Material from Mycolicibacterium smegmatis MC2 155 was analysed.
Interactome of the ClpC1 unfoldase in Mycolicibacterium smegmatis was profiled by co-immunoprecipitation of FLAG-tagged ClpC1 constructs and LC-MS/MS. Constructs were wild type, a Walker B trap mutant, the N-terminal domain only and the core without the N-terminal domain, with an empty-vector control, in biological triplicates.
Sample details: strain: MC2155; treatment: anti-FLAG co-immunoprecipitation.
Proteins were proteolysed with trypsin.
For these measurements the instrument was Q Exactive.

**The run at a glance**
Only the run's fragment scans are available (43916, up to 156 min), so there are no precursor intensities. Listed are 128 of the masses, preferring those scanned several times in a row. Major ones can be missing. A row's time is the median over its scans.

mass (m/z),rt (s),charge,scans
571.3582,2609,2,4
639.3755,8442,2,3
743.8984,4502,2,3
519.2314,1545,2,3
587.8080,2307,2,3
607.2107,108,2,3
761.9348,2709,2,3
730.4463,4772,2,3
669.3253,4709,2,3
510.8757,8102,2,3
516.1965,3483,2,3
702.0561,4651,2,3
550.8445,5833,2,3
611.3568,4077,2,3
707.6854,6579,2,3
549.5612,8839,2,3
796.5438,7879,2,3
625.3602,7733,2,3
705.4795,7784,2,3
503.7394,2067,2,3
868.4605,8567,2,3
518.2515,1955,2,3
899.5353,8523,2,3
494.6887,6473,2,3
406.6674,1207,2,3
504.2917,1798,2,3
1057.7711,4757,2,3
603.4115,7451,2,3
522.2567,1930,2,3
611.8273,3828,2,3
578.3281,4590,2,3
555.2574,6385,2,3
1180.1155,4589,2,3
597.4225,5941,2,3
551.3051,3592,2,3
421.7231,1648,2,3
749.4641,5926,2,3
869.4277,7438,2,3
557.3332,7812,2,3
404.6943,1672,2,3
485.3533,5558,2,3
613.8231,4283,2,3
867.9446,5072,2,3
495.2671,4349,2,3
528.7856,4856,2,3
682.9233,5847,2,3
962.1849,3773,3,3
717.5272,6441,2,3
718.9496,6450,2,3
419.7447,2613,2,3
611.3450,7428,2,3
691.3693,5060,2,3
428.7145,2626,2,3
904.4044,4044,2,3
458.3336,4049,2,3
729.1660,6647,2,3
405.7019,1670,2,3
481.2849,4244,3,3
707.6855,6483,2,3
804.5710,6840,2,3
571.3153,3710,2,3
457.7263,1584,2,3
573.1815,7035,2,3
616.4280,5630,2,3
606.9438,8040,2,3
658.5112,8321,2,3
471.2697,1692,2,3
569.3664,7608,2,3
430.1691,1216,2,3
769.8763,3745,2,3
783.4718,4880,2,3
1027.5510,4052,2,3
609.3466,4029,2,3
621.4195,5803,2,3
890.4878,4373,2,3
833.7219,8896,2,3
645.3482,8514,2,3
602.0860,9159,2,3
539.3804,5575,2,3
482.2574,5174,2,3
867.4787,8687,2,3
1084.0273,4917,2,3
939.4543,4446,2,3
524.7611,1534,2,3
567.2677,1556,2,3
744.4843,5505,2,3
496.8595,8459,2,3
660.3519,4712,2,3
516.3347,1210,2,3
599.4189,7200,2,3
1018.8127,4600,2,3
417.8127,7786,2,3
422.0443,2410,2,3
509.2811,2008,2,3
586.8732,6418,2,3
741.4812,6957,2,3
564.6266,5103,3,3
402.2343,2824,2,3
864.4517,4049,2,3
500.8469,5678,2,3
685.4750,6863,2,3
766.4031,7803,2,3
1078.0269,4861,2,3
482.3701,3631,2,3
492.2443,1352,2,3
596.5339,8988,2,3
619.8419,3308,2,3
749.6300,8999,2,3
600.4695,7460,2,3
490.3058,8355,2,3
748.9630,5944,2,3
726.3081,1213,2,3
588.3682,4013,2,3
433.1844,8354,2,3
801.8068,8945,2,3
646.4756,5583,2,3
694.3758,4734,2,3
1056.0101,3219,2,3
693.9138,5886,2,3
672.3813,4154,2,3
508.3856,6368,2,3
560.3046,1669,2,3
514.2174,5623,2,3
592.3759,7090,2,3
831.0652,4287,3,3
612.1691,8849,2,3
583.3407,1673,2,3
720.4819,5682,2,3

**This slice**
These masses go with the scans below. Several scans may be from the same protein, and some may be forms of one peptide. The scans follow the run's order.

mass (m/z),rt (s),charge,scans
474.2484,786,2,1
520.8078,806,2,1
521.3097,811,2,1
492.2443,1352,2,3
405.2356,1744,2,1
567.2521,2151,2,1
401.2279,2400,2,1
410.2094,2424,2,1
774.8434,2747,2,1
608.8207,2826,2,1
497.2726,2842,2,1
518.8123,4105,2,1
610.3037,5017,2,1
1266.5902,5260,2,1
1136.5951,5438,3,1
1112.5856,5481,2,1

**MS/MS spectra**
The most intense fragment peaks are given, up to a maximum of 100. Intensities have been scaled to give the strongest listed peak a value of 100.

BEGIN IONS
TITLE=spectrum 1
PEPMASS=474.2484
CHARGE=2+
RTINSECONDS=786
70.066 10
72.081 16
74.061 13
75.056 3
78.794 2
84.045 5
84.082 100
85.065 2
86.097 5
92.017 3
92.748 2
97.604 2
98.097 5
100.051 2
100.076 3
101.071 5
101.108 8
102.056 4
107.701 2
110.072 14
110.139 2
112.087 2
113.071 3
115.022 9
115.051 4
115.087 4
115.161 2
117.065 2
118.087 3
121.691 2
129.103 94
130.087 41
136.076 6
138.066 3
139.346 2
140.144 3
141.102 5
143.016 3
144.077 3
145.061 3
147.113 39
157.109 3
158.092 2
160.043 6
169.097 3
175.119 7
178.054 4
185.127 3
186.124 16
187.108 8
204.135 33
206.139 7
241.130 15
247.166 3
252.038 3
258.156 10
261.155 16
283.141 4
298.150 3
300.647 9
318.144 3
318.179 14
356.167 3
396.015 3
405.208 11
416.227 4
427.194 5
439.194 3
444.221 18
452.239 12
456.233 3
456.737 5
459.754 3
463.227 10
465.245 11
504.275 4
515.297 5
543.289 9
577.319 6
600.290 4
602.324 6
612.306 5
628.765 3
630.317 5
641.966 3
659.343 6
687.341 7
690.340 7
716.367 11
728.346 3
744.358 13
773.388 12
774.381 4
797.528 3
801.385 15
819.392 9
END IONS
Match: TRGEVSGGGK
Est. probability: 99%
Lower-ranked matches: n/a
Source protein: Large ribosomal subunit protein uL4 (rplD, A0QSD2)
Peak labels:
84.082 → Imm-K-NH3
129.103 → y1-H2O
130.087 → y1-NH3
147.113 → y1
204.135 → y2
444.221 → b4
261.155 → y3
186.124 → y2-H2O
72.081 → Imm-V
801.385 → b9
241.130 → b2-NH3
318.179 → y4
74.061 → a1
744.358 → b8
773.388 → a9
465.245 → prec-H2O^2
716.367 → a8
405.208 → y5
258.156 → b2
543.289 → b5
101.108 → Imm-K
187.108 → y2-NH3
687.341 → b7
690.340 → y8
659.343 → a7
602.324 → a6
515.297 → a5
427.194 → b4-NH3
612.306 → b6-H2O
630.317 → b6
84.045 → Imm-E-H2O
504.275 → y6
416.227 → a4
102.056 → Imm-E
298.150 → b3-NH3
112.087 → Imm-R-NH3

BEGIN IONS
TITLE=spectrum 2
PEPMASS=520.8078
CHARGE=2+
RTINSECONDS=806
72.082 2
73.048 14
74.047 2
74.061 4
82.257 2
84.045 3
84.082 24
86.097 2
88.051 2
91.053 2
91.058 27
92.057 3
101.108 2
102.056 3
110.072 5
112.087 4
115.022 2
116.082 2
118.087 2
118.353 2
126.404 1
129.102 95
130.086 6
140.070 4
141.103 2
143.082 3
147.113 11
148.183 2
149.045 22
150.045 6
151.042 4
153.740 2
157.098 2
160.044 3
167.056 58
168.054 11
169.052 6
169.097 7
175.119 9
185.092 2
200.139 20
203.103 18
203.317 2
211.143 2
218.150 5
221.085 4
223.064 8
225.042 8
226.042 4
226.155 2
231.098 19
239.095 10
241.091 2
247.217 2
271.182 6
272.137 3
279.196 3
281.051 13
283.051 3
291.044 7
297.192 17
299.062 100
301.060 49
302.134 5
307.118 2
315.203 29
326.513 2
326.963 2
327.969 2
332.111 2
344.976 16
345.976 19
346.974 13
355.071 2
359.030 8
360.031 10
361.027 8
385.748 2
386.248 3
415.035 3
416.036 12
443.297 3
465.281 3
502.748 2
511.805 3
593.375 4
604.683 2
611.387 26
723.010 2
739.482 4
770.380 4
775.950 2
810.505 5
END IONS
Match: TEAKPAKPAK
Est. probability: 99%
Lower-ranked matches: n/a
Source protein: Multifunctional 2-oxoglutarate metabolism enzyme (kgd, A0R2B1)
Peak labels:
129.102 → y1-H2O
315.203 → y3
611.387 → y6
84.082 → Imm-K-NH3
200.139 → y2-H2O
231.098 → b2
203.103 → a2
297.192 → y3-H2O
147.113 → y1
130.086 → y1-NH3
302.134 → b3
218.150 → y2
74.061 → a1
739.482 → y7
443.297 → y4
102.056 → Imm-E
511.805 → prec-H2O^2
84.045 → Imm-E-H2O
101.108 → Imm-K

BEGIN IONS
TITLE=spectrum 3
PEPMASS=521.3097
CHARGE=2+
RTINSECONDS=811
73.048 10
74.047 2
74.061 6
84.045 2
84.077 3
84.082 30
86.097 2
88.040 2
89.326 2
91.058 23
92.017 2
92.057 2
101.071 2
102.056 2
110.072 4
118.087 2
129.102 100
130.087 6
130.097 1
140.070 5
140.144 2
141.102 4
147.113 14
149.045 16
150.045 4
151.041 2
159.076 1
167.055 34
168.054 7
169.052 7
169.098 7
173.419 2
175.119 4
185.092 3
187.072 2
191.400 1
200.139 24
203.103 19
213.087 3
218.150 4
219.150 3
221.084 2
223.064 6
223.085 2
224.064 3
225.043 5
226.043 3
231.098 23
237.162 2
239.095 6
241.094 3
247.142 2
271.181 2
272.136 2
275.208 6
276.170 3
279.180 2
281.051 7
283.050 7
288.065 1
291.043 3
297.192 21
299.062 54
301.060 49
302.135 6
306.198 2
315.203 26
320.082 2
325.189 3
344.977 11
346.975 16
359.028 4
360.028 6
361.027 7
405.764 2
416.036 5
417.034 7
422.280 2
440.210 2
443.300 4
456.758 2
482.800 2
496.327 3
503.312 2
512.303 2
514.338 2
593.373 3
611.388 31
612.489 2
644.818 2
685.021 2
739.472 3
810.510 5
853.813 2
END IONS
Match: TEAKPAKPAK selected as M+1
Est. probability: 99%
Lower-ranked matches: n/a
Source protein: Multifunctional 2-oxoglutarate metabolism enzyme (kgd, A0R2B1)
Peak labels:
129.102 → y1-H2O
611.388 → y6
84.082 → Imm-K-NH3
315.203 → y3
200.139 → y2-H2O
231.098 → b2
297.192 → y3-H2O
203.103 → a2
147.113 → y1
74.061 → a1
302.135 → b3
130.087 → y1-NH3
218.150 → y2
443.300 → y4
213.087 → b2-H2O
514.338 → y5
102.056 → Imm-E
84.045 → Imm-E-H2O
306.198 → y6^2
405.764 → y8^2

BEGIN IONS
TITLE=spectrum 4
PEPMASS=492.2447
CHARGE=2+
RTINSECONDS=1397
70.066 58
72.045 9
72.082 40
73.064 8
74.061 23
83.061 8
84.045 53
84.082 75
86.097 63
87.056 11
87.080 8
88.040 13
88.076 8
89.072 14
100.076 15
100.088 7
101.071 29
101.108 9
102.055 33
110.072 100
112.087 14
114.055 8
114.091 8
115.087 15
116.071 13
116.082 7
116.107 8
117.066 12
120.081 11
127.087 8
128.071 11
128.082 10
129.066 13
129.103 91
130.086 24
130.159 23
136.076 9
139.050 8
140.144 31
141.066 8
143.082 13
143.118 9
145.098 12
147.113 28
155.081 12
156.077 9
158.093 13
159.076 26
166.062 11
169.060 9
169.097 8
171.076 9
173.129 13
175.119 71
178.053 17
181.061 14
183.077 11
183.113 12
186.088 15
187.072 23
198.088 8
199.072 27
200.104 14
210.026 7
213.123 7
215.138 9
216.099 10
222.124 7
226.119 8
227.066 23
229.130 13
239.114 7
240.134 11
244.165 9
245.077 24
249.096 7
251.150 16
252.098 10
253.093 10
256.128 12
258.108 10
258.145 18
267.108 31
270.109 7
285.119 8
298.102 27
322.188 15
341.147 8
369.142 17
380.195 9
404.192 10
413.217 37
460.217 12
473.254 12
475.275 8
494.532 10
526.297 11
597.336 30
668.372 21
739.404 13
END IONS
Match: EDAAALHEK
Est. probability: 99%
Lower-ranked matches: n/a
Source protein: OsmC-like protein (MSMEG_0552, A0QPX5)
Peak labels:
110.072 → Imm-H
129.103 → y1-H2O
84.082 → Imm-K-NH3
86.097 → Imm-L/I
84.045 → Imm-E-H2O
413.217 → y3
102.055 → a1
597.336 → y5
147.113 → y1
298.102 → b3-H2O
245.077 → b2
130.086 → y1-NH3
227.066 → b2-H2O
668.372 → y6
258.145 → y2-H2O
369.142 → b4-H2O
322.188 → int ALH
88.040 → Imm-D
739.404 → y7
526.297 → y4
258.108 → int DAA
380.195 → int LHE
101.108 → Imm-K

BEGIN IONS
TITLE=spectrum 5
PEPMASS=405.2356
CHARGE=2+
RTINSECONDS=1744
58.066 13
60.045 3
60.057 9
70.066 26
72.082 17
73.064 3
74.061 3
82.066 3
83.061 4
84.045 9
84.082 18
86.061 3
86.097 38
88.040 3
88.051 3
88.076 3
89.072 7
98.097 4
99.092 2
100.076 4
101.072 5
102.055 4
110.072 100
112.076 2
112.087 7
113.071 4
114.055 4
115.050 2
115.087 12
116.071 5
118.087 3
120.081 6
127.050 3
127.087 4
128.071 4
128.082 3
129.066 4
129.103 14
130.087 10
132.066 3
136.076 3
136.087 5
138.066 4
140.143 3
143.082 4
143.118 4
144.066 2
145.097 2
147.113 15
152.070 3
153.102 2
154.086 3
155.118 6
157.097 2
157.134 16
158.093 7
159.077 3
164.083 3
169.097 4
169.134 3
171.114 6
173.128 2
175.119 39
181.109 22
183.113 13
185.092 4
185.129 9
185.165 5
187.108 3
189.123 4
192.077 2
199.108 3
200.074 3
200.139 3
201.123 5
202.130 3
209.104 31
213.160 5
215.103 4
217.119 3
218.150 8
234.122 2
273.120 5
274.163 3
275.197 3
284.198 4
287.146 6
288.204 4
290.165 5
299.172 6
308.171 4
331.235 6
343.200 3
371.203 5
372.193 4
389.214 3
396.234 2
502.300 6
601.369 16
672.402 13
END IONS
Match: HAVIVDR
Est. probability: 98%
Lower-ranked matches: n/a
Source protein: Multifunctional 2-oxoglutarate metabolism enzyme (kgd, A0R2B1)
Peak labels:
110.072 → Imm-H
175.119 → y1
86.097 → Imm-L/I
209.104 → b2
181.109 → a2
72.082 → Imm-V
601.369 → y5
672.402 → y6
112.087 → Imm-R-NH3
158.093 → y1-NH3
171.114 → int AV
502.300 → y4
290.165 → b3-H2O
273.120 → y2-NH3
371.203 → y3-H2O
185.165 → int VI-CO
213.160 → int VI
308.171 → b3
215.103 → int VD
372.193 → y3-NH3
143.118 → int AV-CO
284.198 → int AVI
187.108 → int VD-CO
389.214 → y3
88.040 → Imm-D
396.234 → prec-H2O^2

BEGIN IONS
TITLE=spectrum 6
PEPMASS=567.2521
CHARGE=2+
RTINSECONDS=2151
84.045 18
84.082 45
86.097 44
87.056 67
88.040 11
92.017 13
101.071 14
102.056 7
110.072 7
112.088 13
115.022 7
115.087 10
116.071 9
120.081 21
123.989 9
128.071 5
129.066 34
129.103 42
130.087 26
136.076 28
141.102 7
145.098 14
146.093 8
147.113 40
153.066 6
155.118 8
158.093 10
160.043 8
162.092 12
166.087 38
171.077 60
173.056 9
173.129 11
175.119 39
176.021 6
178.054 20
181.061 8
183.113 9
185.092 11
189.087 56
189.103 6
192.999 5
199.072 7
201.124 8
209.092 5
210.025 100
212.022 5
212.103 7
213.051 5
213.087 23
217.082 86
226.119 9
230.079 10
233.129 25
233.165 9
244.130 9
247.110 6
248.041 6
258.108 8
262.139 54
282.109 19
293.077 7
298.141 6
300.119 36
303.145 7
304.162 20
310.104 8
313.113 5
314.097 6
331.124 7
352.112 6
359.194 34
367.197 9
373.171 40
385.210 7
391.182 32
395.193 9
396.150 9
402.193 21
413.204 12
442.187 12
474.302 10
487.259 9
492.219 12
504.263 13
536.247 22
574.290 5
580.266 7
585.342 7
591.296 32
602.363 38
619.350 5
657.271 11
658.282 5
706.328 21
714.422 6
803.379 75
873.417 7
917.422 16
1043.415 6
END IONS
Match: TDNPDSIEDK
Est. probability: 99%
Lower-ranked matches: n/a
Source protein: Multifunctional 2-oxoglutarate metabolism enzyme (kgd, A0R2B1)
Peak labels:
217.082 → b2
803.379 → y7
87.056 → Imm-N
189.087 → a2
262.139 → y2
84.082 → Imm-K-NH3
86.097 → Imm-L/I
129.103 → y1-H2O
373.171 → y3-H2O
147.113 → y1
300.119 → int PDS
391.182 → y3
591.296 → y5
130.087 → y1-NH3
706.328 → y6
402.193 → y7^2
282.109 → int PDS-H2O
84.045 → Imm-E-H2O
917.422 → y8
504.263 → y4
413.204 → int PDSI
657.271 → int PDSIED
88.040 → Imm-D
244.130 → y2-H2O
199.072 → b2-H2O
331.124 → b3
102.056 → Imm-E
314.097 → b3-NH3
313.113 → b3-H2O

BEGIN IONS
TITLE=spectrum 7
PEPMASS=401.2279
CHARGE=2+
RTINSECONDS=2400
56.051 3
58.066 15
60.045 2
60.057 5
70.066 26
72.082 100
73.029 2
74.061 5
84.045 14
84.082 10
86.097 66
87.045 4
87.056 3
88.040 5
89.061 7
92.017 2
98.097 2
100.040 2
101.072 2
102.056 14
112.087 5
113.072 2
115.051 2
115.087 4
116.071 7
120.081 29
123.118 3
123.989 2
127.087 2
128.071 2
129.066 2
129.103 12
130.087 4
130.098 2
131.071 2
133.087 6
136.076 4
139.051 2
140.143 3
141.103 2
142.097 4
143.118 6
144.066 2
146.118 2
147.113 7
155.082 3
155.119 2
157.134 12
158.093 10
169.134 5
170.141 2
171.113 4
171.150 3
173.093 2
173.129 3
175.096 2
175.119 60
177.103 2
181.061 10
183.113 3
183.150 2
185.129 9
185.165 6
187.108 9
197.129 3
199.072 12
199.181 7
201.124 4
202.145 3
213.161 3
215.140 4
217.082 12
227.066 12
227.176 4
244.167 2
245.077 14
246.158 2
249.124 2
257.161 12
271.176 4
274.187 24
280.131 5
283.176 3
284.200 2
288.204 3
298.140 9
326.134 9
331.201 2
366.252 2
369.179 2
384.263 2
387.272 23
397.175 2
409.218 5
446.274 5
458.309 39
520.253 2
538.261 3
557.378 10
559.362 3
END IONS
Match: EDVAIVR
Est. probability: 98%
Lower-ranked matches: n/a
Source protein: Multifunctional 2-oxoglutarate metabolism enzyme (kgd, A0R2B1)
Peak labels:
72.082 → Imm-V
86.097 → Imm-L/I
175.119 → y1
458.309 → y4
274.187 → y2
387.272 → y3
84.045 → Imm-E-H2O
102.056 → a1
245.077 → b2
157.134 → int AI-CO
217.082 → a2
227.066 → b2-H2O
257.161 → y2-NH3
158.093 → y1-NH3
557.378 → y5
185.129 → int AI
326.134 → b3-H2O
143.118 → int VA-CO
185.165 → int IV-CO
88.040 → Imm-D
112.087 → Imm-R-NH3
171.113 → int VA
213.161 → int IV
397.175 → b4-H2O
284.200 → int VAI

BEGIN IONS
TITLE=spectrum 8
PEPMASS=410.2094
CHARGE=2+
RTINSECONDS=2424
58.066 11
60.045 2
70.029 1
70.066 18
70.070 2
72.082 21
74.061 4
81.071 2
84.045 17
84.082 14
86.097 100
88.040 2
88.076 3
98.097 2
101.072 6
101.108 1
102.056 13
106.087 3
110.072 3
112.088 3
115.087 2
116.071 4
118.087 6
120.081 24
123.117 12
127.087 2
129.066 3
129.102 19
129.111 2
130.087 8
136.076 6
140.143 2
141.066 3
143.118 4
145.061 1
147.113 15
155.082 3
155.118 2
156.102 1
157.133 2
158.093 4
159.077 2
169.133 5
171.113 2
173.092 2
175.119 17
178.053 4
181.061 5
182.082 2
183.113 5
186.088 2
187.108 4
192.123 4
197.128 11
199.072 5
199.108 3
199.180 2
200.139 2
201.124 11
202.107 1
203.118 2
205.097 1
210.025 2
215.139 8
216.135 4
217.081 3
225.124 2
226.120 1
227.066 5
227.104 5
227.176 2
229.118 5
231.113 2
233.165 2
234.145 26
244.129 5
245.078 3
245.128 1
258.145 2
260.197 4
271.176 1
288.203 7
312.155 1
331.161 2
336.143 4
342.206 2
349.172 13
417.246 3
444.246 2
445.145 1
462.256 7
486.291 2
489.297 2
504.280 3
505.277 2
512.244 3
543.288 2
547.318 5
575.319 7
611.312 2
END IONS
Match: EDLLDSK
Est. probability: 75%
Lower-ranked matches: n/a
Source protein: ABC transporter solute-binding protein (MSMEI_3196, I7GAV7), if the peptide is right
Peak labels:
86.097 → Imm-L/I
234.145 → y2
129.102 → y1-H2O
84.045 → Imm-E-H2O
147.113 → y1
84.082 → Imm-K-NH3
349.172 → y3
102.056 → a1
130.087 → y1-NH3
462.256 → y4
227.066 → b2-H2O
216.135 → y2-H2O
245.078 → b2
217.081 → a2
60.045 → Imm-S
444.246 → y4-H2O
88.040 → Imm-D
342.206 → int DLL
331.161 → y3-H2O
101.108 → Imm-K

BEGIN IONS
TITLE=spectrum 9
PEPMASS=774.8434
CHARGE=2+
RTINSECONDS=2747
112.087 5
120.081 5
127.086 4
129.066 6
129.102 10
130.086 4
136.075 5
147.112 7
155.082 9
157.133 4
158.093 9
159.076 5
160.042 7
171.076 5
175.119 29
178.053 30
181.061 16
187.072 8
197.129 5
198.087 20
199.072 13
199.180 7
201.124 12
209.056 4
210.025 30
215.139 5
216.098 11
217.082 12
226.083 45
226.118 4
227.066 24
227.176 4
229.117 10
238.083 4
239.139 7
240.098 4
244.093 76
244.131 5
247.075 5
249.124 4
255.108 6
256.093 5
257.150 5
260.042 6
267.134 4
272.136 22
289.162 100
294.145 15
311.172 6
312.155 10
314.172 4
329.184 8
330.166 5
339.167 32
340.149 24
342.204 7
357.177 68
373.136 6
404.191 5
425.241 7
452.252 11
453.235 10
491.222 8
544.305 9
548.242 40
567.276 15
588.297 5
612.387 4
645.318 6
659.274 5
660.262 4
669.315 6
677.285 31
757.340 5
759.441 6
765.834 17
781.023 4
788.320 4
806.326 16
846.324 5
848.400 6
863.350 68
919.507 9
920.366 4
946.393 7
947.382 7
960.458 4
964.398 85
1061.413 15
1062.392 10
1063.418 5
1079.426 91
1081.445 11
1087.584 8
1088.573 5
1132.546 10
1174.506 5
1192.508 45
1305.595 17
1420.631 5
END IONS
Match: QDLLDTGEEGSDNR
Est. probability: 99%
Lower-ranked matches: n/a
Source protein: Multifunctional 2-oxoglutarate metabolism enzyme (kgd, A0R2B1)
Peak labels:
289.162 → y2
1079.426 → y10
964.398 → y9
244.093 → b2
863.350 → y8
357.177 → b3
1192.508 → y11
226.083 → b2-H2O
548.242 → y5
339.167 → b3-H2O
677.285 → y6
175.119 → y1
340.149 → b3-NH3
227.066 → b2-NH3
272.136 → y2-NH3
765.834 → prec-H2O^2
1305.595 → y12
806.326 → y7
1061.413 → y10-H2O
567.276 → b5-H2O
199.072 → int DT-H2O
217.082 → int DT
201.124 → int DL-CO
452.252 → b4-H2O
216.098 → a2
1062.392 → y10-NH3
453.235 → b4-NH3
312.155 → int LDT-H2O
229.117 → int DL
158.093 → y1-NH3
329.184 → a3
187.072 → int GE
491.222 → y4
946.393 → y9-H2O
199.180 → int LL-CO
342.204 → int DLL
669.315 → b6-NH3
373.136 → int GEEG
846.324 → y8-NH3
1420.631 → y13
159.076 → int TG
1174.506 → y11-H2O
659.274 → y6-H2O
112.087 → Imm-R-NH3
330.166 → int LDT
404.191 → y3
660.262 → y6-NH3
788.320 → y7-H2O
227.176 → int LL

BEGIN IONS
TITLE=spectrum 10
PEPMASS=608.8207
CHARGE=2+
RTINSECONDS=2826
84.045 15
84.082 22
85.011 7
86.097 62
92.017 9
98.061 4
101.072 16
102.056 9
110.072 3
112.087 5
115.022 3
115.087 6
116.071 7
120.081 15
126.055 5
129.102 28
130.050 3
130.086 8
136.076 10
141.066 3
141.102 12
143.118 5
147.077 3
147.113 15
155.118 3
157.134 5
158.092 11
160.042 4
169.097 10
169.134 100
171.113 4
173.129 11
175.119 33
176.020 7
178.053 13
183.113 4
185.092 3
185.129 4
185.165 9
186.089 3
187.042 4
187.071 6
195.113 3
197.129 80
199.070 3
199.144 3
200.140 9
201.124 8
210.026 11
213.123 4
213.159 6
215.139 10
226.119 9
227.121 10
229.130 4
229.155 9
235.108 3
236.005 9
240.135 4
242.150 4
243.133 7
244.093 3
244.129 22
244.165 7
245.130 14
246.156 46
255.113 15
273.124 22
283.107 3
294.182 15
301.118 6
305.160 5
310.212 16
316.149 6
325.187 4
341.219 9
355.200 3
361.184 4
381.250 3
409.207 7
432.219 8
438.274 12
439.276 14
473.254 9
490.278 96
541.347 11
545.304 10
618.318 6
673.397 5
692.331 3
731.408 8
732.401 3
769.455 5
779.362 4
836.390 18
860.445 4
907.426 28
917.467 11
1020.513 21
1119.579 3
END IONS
Match: PVIAGSSDPAFR
Est. probability: 99%
Lower-ranked matches: n/a
Source protein: OsmC-like protein (MSMEG_0552, A0QPX5)
Peak labels:
169.134 → a2
490.278 → y4
197.129 → b2
86.097 → Imm-L/I
175.119 → y1
907.426 → y9
1020.513 → y10
836.390 → y8
310.212 → b3
120.081 → Imm-F
438.274 → b5
141.102 → int PA-CO
158.092 → y1-NH3
169.097 → int PA
341.219 → int VIAG
473.254 → y4-NH3
185.165 → int VI-CO
213.159 → int VI
305.160 → y2-NH3
157.134 → int IA-CO
112.087 → Imm-R-NH3
242.150 → int IAG
779.362 → y7
185.129 → int IA
692.331 → y6
1119.579 → y11
381.250 → b4

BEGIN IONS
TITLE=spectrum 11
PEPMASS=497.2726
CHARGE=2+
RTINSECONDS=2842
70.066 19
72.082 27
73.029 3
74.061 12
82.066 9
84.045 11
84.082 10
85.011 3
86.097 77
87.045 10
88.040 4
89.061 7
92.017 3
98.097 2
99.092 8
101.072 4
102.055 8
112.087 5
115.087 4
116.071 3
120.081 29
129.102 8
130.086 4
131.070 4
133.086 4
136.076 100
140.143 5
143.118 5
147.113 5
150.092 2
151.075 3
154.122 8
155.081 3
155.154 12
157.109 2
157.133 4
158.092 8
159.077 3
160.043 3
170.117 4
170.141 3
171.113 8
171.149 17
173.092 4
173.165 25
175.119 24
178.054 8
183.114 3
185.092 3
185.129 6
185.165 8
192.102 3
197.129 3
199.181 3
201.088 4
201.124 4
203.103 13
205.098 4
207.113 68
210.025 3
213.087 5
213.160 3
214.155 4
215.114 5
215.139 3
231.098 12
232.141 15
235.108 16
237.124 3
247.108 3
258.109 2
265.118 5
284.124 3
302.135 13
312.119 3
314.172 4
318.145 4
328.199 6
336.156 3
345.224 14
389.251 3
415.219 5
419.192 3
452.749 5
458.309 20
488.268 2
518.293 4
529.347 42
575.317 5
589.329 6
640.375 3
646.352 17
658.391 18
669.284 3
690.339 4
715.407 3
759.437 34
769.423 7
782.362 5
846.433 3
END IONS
Match: AYTEALIGR
Est. probability: 99%
Lower-ranked matches: n/a
Source protein: Multifunctional 2-oxoglutarate metabolism enzyme (kgd, A0R2B1)
Peak labels:
136.076 → Imm-Y
86.097 → Imm-L/I
207.113 → a2
529.347 → y5
759.437 → y7
175.119 → y1
458.309 → y4
658.391 → y6
235.108 → b2
232.141 → y2
345.224 → y3
302.135 → int TEA
203.103 → int TE-CO
231.098 → int TE
74.061 → Imm-T
84.045 → Imm-E-H2O
102.055 → Imm-E
158.092 → y1-NH3
171.113 → int IG
185.129 → int AL
328.199 → y3-NH3
452.749 → y8-H2O^2
215.114 → y2-NH3
143.118 → int IG-CO
213.087 → int TE-H2O
415.219 → int TEAL
265.118 → int YT
112.087 → Imm-R-NH3
201.088 → int EA
173.092 → int EA-CO
157.133 → int AL-CO
314.172 → int EAL
318.145 → b3-H2O
640.375 → y6-H2O
336.156 → b3
247.108 → int YT-H2O
284.124 → int TEA-H2O
237.124 → int YT-CO
157.109 → y1-H2O
488.268 → prec-H2O^2

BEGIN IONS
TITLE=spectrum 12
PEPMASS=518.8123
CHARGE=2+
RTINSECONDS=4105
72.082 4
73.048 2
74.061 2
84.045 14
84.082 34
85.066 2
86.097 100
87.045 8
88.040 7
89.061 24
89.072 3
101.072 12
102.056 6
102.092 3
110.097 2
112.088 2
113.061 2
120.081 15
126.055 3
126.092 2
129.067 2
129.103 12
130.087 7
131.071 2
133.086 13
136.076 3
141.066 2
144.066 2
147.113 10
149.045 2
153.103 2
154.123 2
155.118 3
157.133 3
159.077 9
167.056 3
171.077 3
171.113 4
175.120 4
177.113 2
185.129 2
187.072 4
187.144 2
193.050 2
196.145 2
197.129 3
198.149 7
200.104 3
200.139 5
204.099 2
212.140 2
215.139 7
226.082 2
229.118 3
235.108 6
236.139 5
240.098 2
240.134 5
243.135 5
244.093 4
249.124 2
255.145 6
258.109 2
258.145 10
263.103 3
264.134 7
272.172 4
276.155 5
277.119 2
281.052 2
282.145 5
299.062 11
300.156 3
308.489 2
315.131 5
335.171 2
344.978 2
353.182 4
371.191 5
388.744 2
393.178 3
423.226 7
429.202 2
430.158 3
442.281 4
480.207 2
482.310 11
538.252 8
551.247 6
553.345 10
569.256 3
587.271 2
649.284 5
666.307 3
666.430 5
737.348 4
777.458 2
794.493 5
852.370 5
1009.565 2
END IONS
Match: IEQLAPLPR
Est. probability: 99%
Lower-ranked matches: n/a
Source protein: Multifunctional 2-oxoglutarate metabolism enzyme (kgd, A0R2B1)
Peak labels:
86.097 → Imm-L/I
84.045 → Imm-E-H2O
101.072 → Imm-Q
482.310 → y4
553.345 → y5
215.139 → a2
255.145 → y2-NH3
102.056 → Imm-E
371.191 → b3
666.430 → y6
794.493 → y7
243.135 → b2
175.120 → y1
353.182 → b3-H2O
272.172 → y2
112.088 → Imm-R-NH3
777.458 → y7-NH3

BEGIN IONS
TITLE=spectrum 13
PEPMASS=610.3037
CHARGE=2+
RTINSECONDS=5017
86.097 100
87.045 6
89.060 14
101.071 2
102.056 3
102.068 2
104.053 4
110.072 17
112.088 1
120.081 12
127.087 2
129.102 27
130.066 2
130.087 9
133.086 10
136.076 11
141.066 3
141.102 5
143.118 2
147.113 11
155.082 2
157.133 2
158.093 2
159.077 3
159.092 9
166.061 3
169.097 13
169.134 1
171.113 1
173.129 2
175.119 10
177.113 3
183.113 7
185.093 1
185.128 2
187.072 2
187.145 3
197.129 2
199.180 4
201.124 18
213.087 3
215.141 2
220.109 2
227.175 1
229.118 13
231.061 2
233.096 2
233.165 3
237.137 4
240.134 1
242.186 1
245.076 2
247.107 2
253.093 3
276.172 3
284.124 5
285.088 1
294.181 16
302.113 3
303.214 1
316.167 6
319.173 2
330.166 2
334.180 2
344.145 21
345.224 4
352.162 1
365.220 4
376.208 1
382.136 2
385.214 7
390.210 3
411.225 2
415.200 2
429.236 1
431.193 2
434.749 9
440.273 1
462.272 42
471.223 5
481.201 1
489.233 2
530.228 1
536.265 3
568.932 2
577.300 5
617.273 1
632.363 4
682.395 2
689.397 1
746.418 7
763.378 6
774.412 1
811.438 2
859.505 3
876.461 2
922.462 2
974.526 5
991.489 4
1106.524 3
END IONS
Match: IDDLWDPAFK
Est. probability: 99%
Lower-ranked matches: n/a
Source protein: ABC transporter solute-binding protein (MSMEI_3196, I7GAV7)
Peak labels:
86.097 → Imm-L/I
462.272 → y4
129.102 → y1-H2O
344.145 → b3
201.124 → a2
294.181 → y2
169.097 → int PA
229.118 → b2
120.081 → Imm-F
147.113 → y1
130.087 → y1-NH3
159.092 → Imm-W
316.167 → int PAF
763.378 → y6
577.300 → y5
141.102 → int PA-CO
284.124 → int DPA
365.220 → y3
991.489 → y8
1106.524 → y9
302.113 → int WD
213.087 → int DP
276.172 → y2-H2O
876.461 → y7
431.193 → int DPAF
231.061 → int DD
415.200 → int DLW
185.093 → int DP-CO
530.228 → int DDLW

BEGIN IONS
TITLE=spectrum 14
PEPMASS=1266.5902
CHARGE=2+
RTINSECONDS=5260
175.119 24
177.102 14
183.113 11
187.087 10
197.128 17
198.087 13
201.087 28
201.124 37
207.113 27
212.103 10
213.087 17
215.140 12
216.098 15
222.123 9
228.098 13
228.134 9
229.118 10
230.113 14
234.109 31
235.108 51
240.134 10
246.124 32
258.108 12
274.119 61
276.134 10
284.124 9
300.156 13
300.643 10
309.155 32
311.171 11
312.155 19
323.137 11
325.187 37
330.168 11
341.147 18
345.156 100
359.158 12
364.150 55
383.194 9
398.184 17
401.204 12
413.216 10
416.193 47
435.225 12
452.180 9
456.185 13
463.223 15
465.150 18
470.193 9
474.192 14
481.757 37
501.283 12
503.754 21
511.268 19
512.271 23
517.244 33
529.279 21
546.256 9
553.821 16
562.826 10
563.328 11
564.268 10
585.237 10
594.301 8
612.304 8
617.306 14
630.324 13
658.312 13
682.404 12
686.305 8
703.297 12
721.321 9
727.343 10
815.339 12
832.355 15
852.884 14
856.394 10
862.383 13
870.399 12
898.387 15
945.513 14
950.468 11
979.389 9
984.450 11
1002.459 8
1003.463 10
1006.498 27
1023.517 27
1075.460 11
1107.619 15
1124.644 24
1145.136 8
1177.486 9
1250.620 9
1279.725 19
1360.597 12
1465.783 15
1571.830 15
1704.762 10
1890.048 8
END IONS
Match: SWAALTDEQTQEFNTIYAEVTGG selected as M+1
Est. probability: 90%
Lower-ranked matches: n/a
Source protein: ABC transporter solute-binding protein (MSMEI_3196, I7GAV7)
Peak labels:
345.156 → b3
274.119 → b2
364.150 → int YAE
416.193 → b4
246.124 → a2
234.109 → y3
512.271 → b5-H2O+i
529.279 → b5
511.268 → b5-H2O
312.155 → int LTD-H2O
341.147 → int EQT-H2O
398.184 → b4-H2O
463.223 → int YAEV
216.098 → y3-H2O
630.324 → b6
300.156 → int AEV
1360.597 → b12
401.204 → int ALTD
359.158 → int EQT
501.283 → a5
984.450 → b9-H2O
330.168 → int LTD
727.343 → b7-H2O
1003.463 → b9+i
1704.762 → b15-H2O
1002.459 → b9

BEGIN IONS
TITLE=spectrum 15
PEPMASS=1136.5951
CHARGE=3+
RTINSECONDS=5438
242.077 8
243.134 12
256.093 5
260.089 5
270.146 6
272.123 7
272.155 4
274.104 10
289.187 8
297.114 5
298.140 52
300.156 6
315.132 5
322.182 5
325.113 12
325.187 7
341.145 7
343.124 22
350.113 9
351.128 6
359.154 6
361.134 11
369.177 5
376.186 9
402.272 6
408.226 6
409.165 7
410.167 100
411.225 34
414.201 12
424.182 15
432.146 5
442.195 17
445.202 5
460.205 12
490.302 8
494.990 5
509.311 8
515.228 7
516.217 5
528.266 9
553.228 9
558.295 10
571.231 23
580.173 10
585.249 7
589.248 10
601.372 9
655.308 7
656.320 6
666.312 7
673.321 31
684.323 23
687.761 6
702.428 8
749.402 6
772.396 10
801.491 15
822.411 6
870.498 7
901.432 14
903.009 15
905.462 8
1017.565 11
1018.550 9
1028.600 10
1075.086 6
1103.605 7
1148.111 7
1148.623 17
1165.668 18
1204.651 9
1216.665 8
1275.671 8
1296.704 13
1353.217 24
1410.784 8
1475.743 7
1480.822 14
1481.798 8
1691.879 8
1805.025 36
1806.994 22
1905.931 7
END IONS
Match: TDGSVELPAELFDVEPNIALMHQVVTAQLAAK selected as M+1
Est. probability: 99%
Lower-ranked matches: n/a
Source protein: Large ribosomal subunit protein uL4 (rplD, A0QSD2)
Peak labels:
298.140 → int PAE
1805.025 → y17
411.225 → int ELPA
673.321 → int PAELFD
1353.217 → y25^2
571.231 → b6-H2O
684.323 → b7-H2O
343.124 → b4-H2O
1165.668 → y11
442.195 → b5-H2O
1148.623 → y11-NH3
801.491 → y8
903.009 → y17^2
1480.822 → y14
1296.704 → y12
460.205 → b5
361.134 → b4
589.248 → b6
1028.600 → y10
558.295 → int PAELF
274.104 → b3
601.372 → y6
376.186 → int LFD
1204.651 → y22^2
289.187 → y3
702.428 → y7
242.077 → int DGS-H2O
509.311 → int PNIAL
325.187 → int PNI
1148.111 → y21^2
341.145 → int EPN
402.272 → y4
359.154 → int DGSV
260.089 → int DGS
256.093 → b3-H2O
272.155 → y3-NH3

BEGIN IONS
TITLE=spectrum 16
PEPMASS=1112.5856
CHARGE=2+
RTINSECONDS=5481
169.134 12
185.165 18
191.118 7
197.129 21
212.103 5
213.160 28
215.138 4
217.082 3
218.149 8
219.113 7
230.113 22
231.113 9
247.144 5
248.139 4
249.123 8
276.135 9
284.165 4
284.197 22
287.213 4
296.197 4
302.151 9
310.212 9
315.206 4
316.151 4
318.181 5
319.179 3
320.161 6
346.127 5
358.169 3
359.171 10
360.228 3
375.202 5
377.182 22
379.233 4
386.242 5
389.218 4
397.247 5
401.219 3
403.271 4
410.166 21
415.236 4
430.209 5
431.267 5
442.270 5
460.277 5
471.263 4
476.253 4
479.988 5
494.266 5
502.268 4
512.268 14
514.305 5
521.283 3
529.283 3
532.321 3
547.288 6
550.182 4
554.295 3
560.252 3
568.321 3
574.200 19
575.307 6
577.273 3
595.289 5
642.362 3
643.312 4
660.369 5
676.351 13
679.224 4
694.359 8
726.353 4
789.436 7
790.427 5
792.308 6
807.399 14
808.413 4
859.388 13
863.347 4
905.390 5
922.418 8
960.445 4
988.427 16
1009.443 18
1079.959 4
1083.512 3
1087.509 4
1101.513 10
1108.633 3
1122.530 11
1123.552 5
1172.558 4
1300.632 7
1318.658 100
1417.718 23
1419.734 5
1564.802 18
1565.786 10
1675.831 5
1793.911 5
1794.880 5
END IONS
Match: LVAFTQFVPVLSDMTDELAK
Est. probability: 99%
Lower-ranked matches: n/a
Source protein: ABC transporter solute-binding protein (MSMEI_3196, I7GAV7)
Peak labels:
1318.658 → y12
213.160 → b2
1417.718 → y13
377.182 → int FTQ
230.113 → int TQ
284.197 → b3
197.129 → int VP
185.165 → a2
1009.443 → y9
1564.802 → y14
807.399 → y7
512.268 → int PVLSD
676.351 → y6
169.134 → int VP-CO
1122.530 → y10
359.171 → int FTQ-H2O
310.212 → int PVL
302.151 → int AFT-H2O
231.113 → int FT-H2O
276.135 → int QF
218.149 → y2
249.123 → int FT
922.418 → y8
789.436 → b7-H2O
1300.632 → y12-H2O
191.118 → int AF-CO
219.113 → int AF
575.307 → y5
320.161 → int AFT
247.144 → int FV
790.427 → b7-NH3
514.305 → b5-H2O
660.369 → b6
1793.911 → y16
346.127 → int TDE
431.267 → b4
442.270 → y4-H2O
905.390 → y8-NH3
460.277 → y4
397.247 → int PVLS
318.181 → int VAF
212.103 → int TQ-H2O
1675.831 → y15-NH3
375.202 → int QFV
248.139 → int QF-CO
476.253 → int TQFV
296.197 → int VPV
643.312 → int PVLSDM
403.271 → a4
316.151 → int LSD
642.362 → b6-H2O
532.321 → b5
217.082 → int TD

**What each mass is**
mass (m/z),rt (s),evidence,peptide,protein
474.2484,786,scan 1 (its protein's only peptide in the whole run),TRGEVSGGGK,rplD (rests on one peptide)
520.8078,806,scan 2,TEAKPAKPAK,kgd
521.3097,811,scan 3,TEAKPAKPAK selected as M+1,kgd
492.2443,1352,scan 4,EDAAALHEK,OsmC-like protein (A0QPX5)
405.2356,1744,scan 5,HAVIVDR,kgd
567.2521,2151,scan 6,TDNPDSIEDK,kgd
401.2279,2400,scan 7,EDVAIVR,kgd
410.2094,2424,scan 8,EDLLDSK (uncertain),"ABC transporter solute-binding protein (I7GAV7), if the peptide is right"
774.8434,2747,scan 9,QDLLDTGEEGSDNR,kgd
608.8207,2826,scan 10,PVIAGSSDPAFR,OsmC-like protein (A0QPX5)
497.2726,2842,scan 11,AYTEALIGR,kgd
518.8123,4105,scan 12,IEQLAPLPR,kgd
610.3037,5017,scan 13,IDDLWDPAFK,ABC transporter solute-binding protein (I7GAV7)
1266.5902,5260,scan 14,SWAALTDEQTQEFNTIYAEVTGG selected as M+1,ABC transporter solute-binding protein (I7GAV7)
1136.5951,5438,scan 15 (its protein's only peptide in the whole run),TDGSVELPAELFDVEPNIALMHQVVTAQLAAK selected as M+1,rplD (rests on one peptide)
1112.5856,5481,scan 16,LVAFTQFVPVLSDMTDELAK,ABC transporter solute-binding protein (I7GAV7)

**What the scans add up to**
- Scans 1 and 15: 2 peptides of Large ribosomal subunit protein uL4 (rplD, A0QSD2). These scans cover residues 14-45 and 54-63 of its 215 residues.
- Scans 2, 3, 5, 6, 7, 9, 11 and 12: 7 peptides of Multifunctional 2-oxoglutarate metabolism enzyme (kgd, A0R2B1). These scans cover residues 83-92, 357-366, 621-634, 773-781, 912-918 and 1133-1148 of its 1227 residues.
- Scans 4 and 10: 2 peptides of OsmC-like protein (MSMEG_0552, A0QPX5). These scans cover residues 47-58 and 132-140 of its 164 residues.
- Scans 13, 14 and 16: 3 peptides of ABC transporter solute-binding protein (MSMEI_3196, I7GAV7). These scans cover residues 195-204, 333-352 and 375-397 of its 397 residues. Scan 8 may belong here too.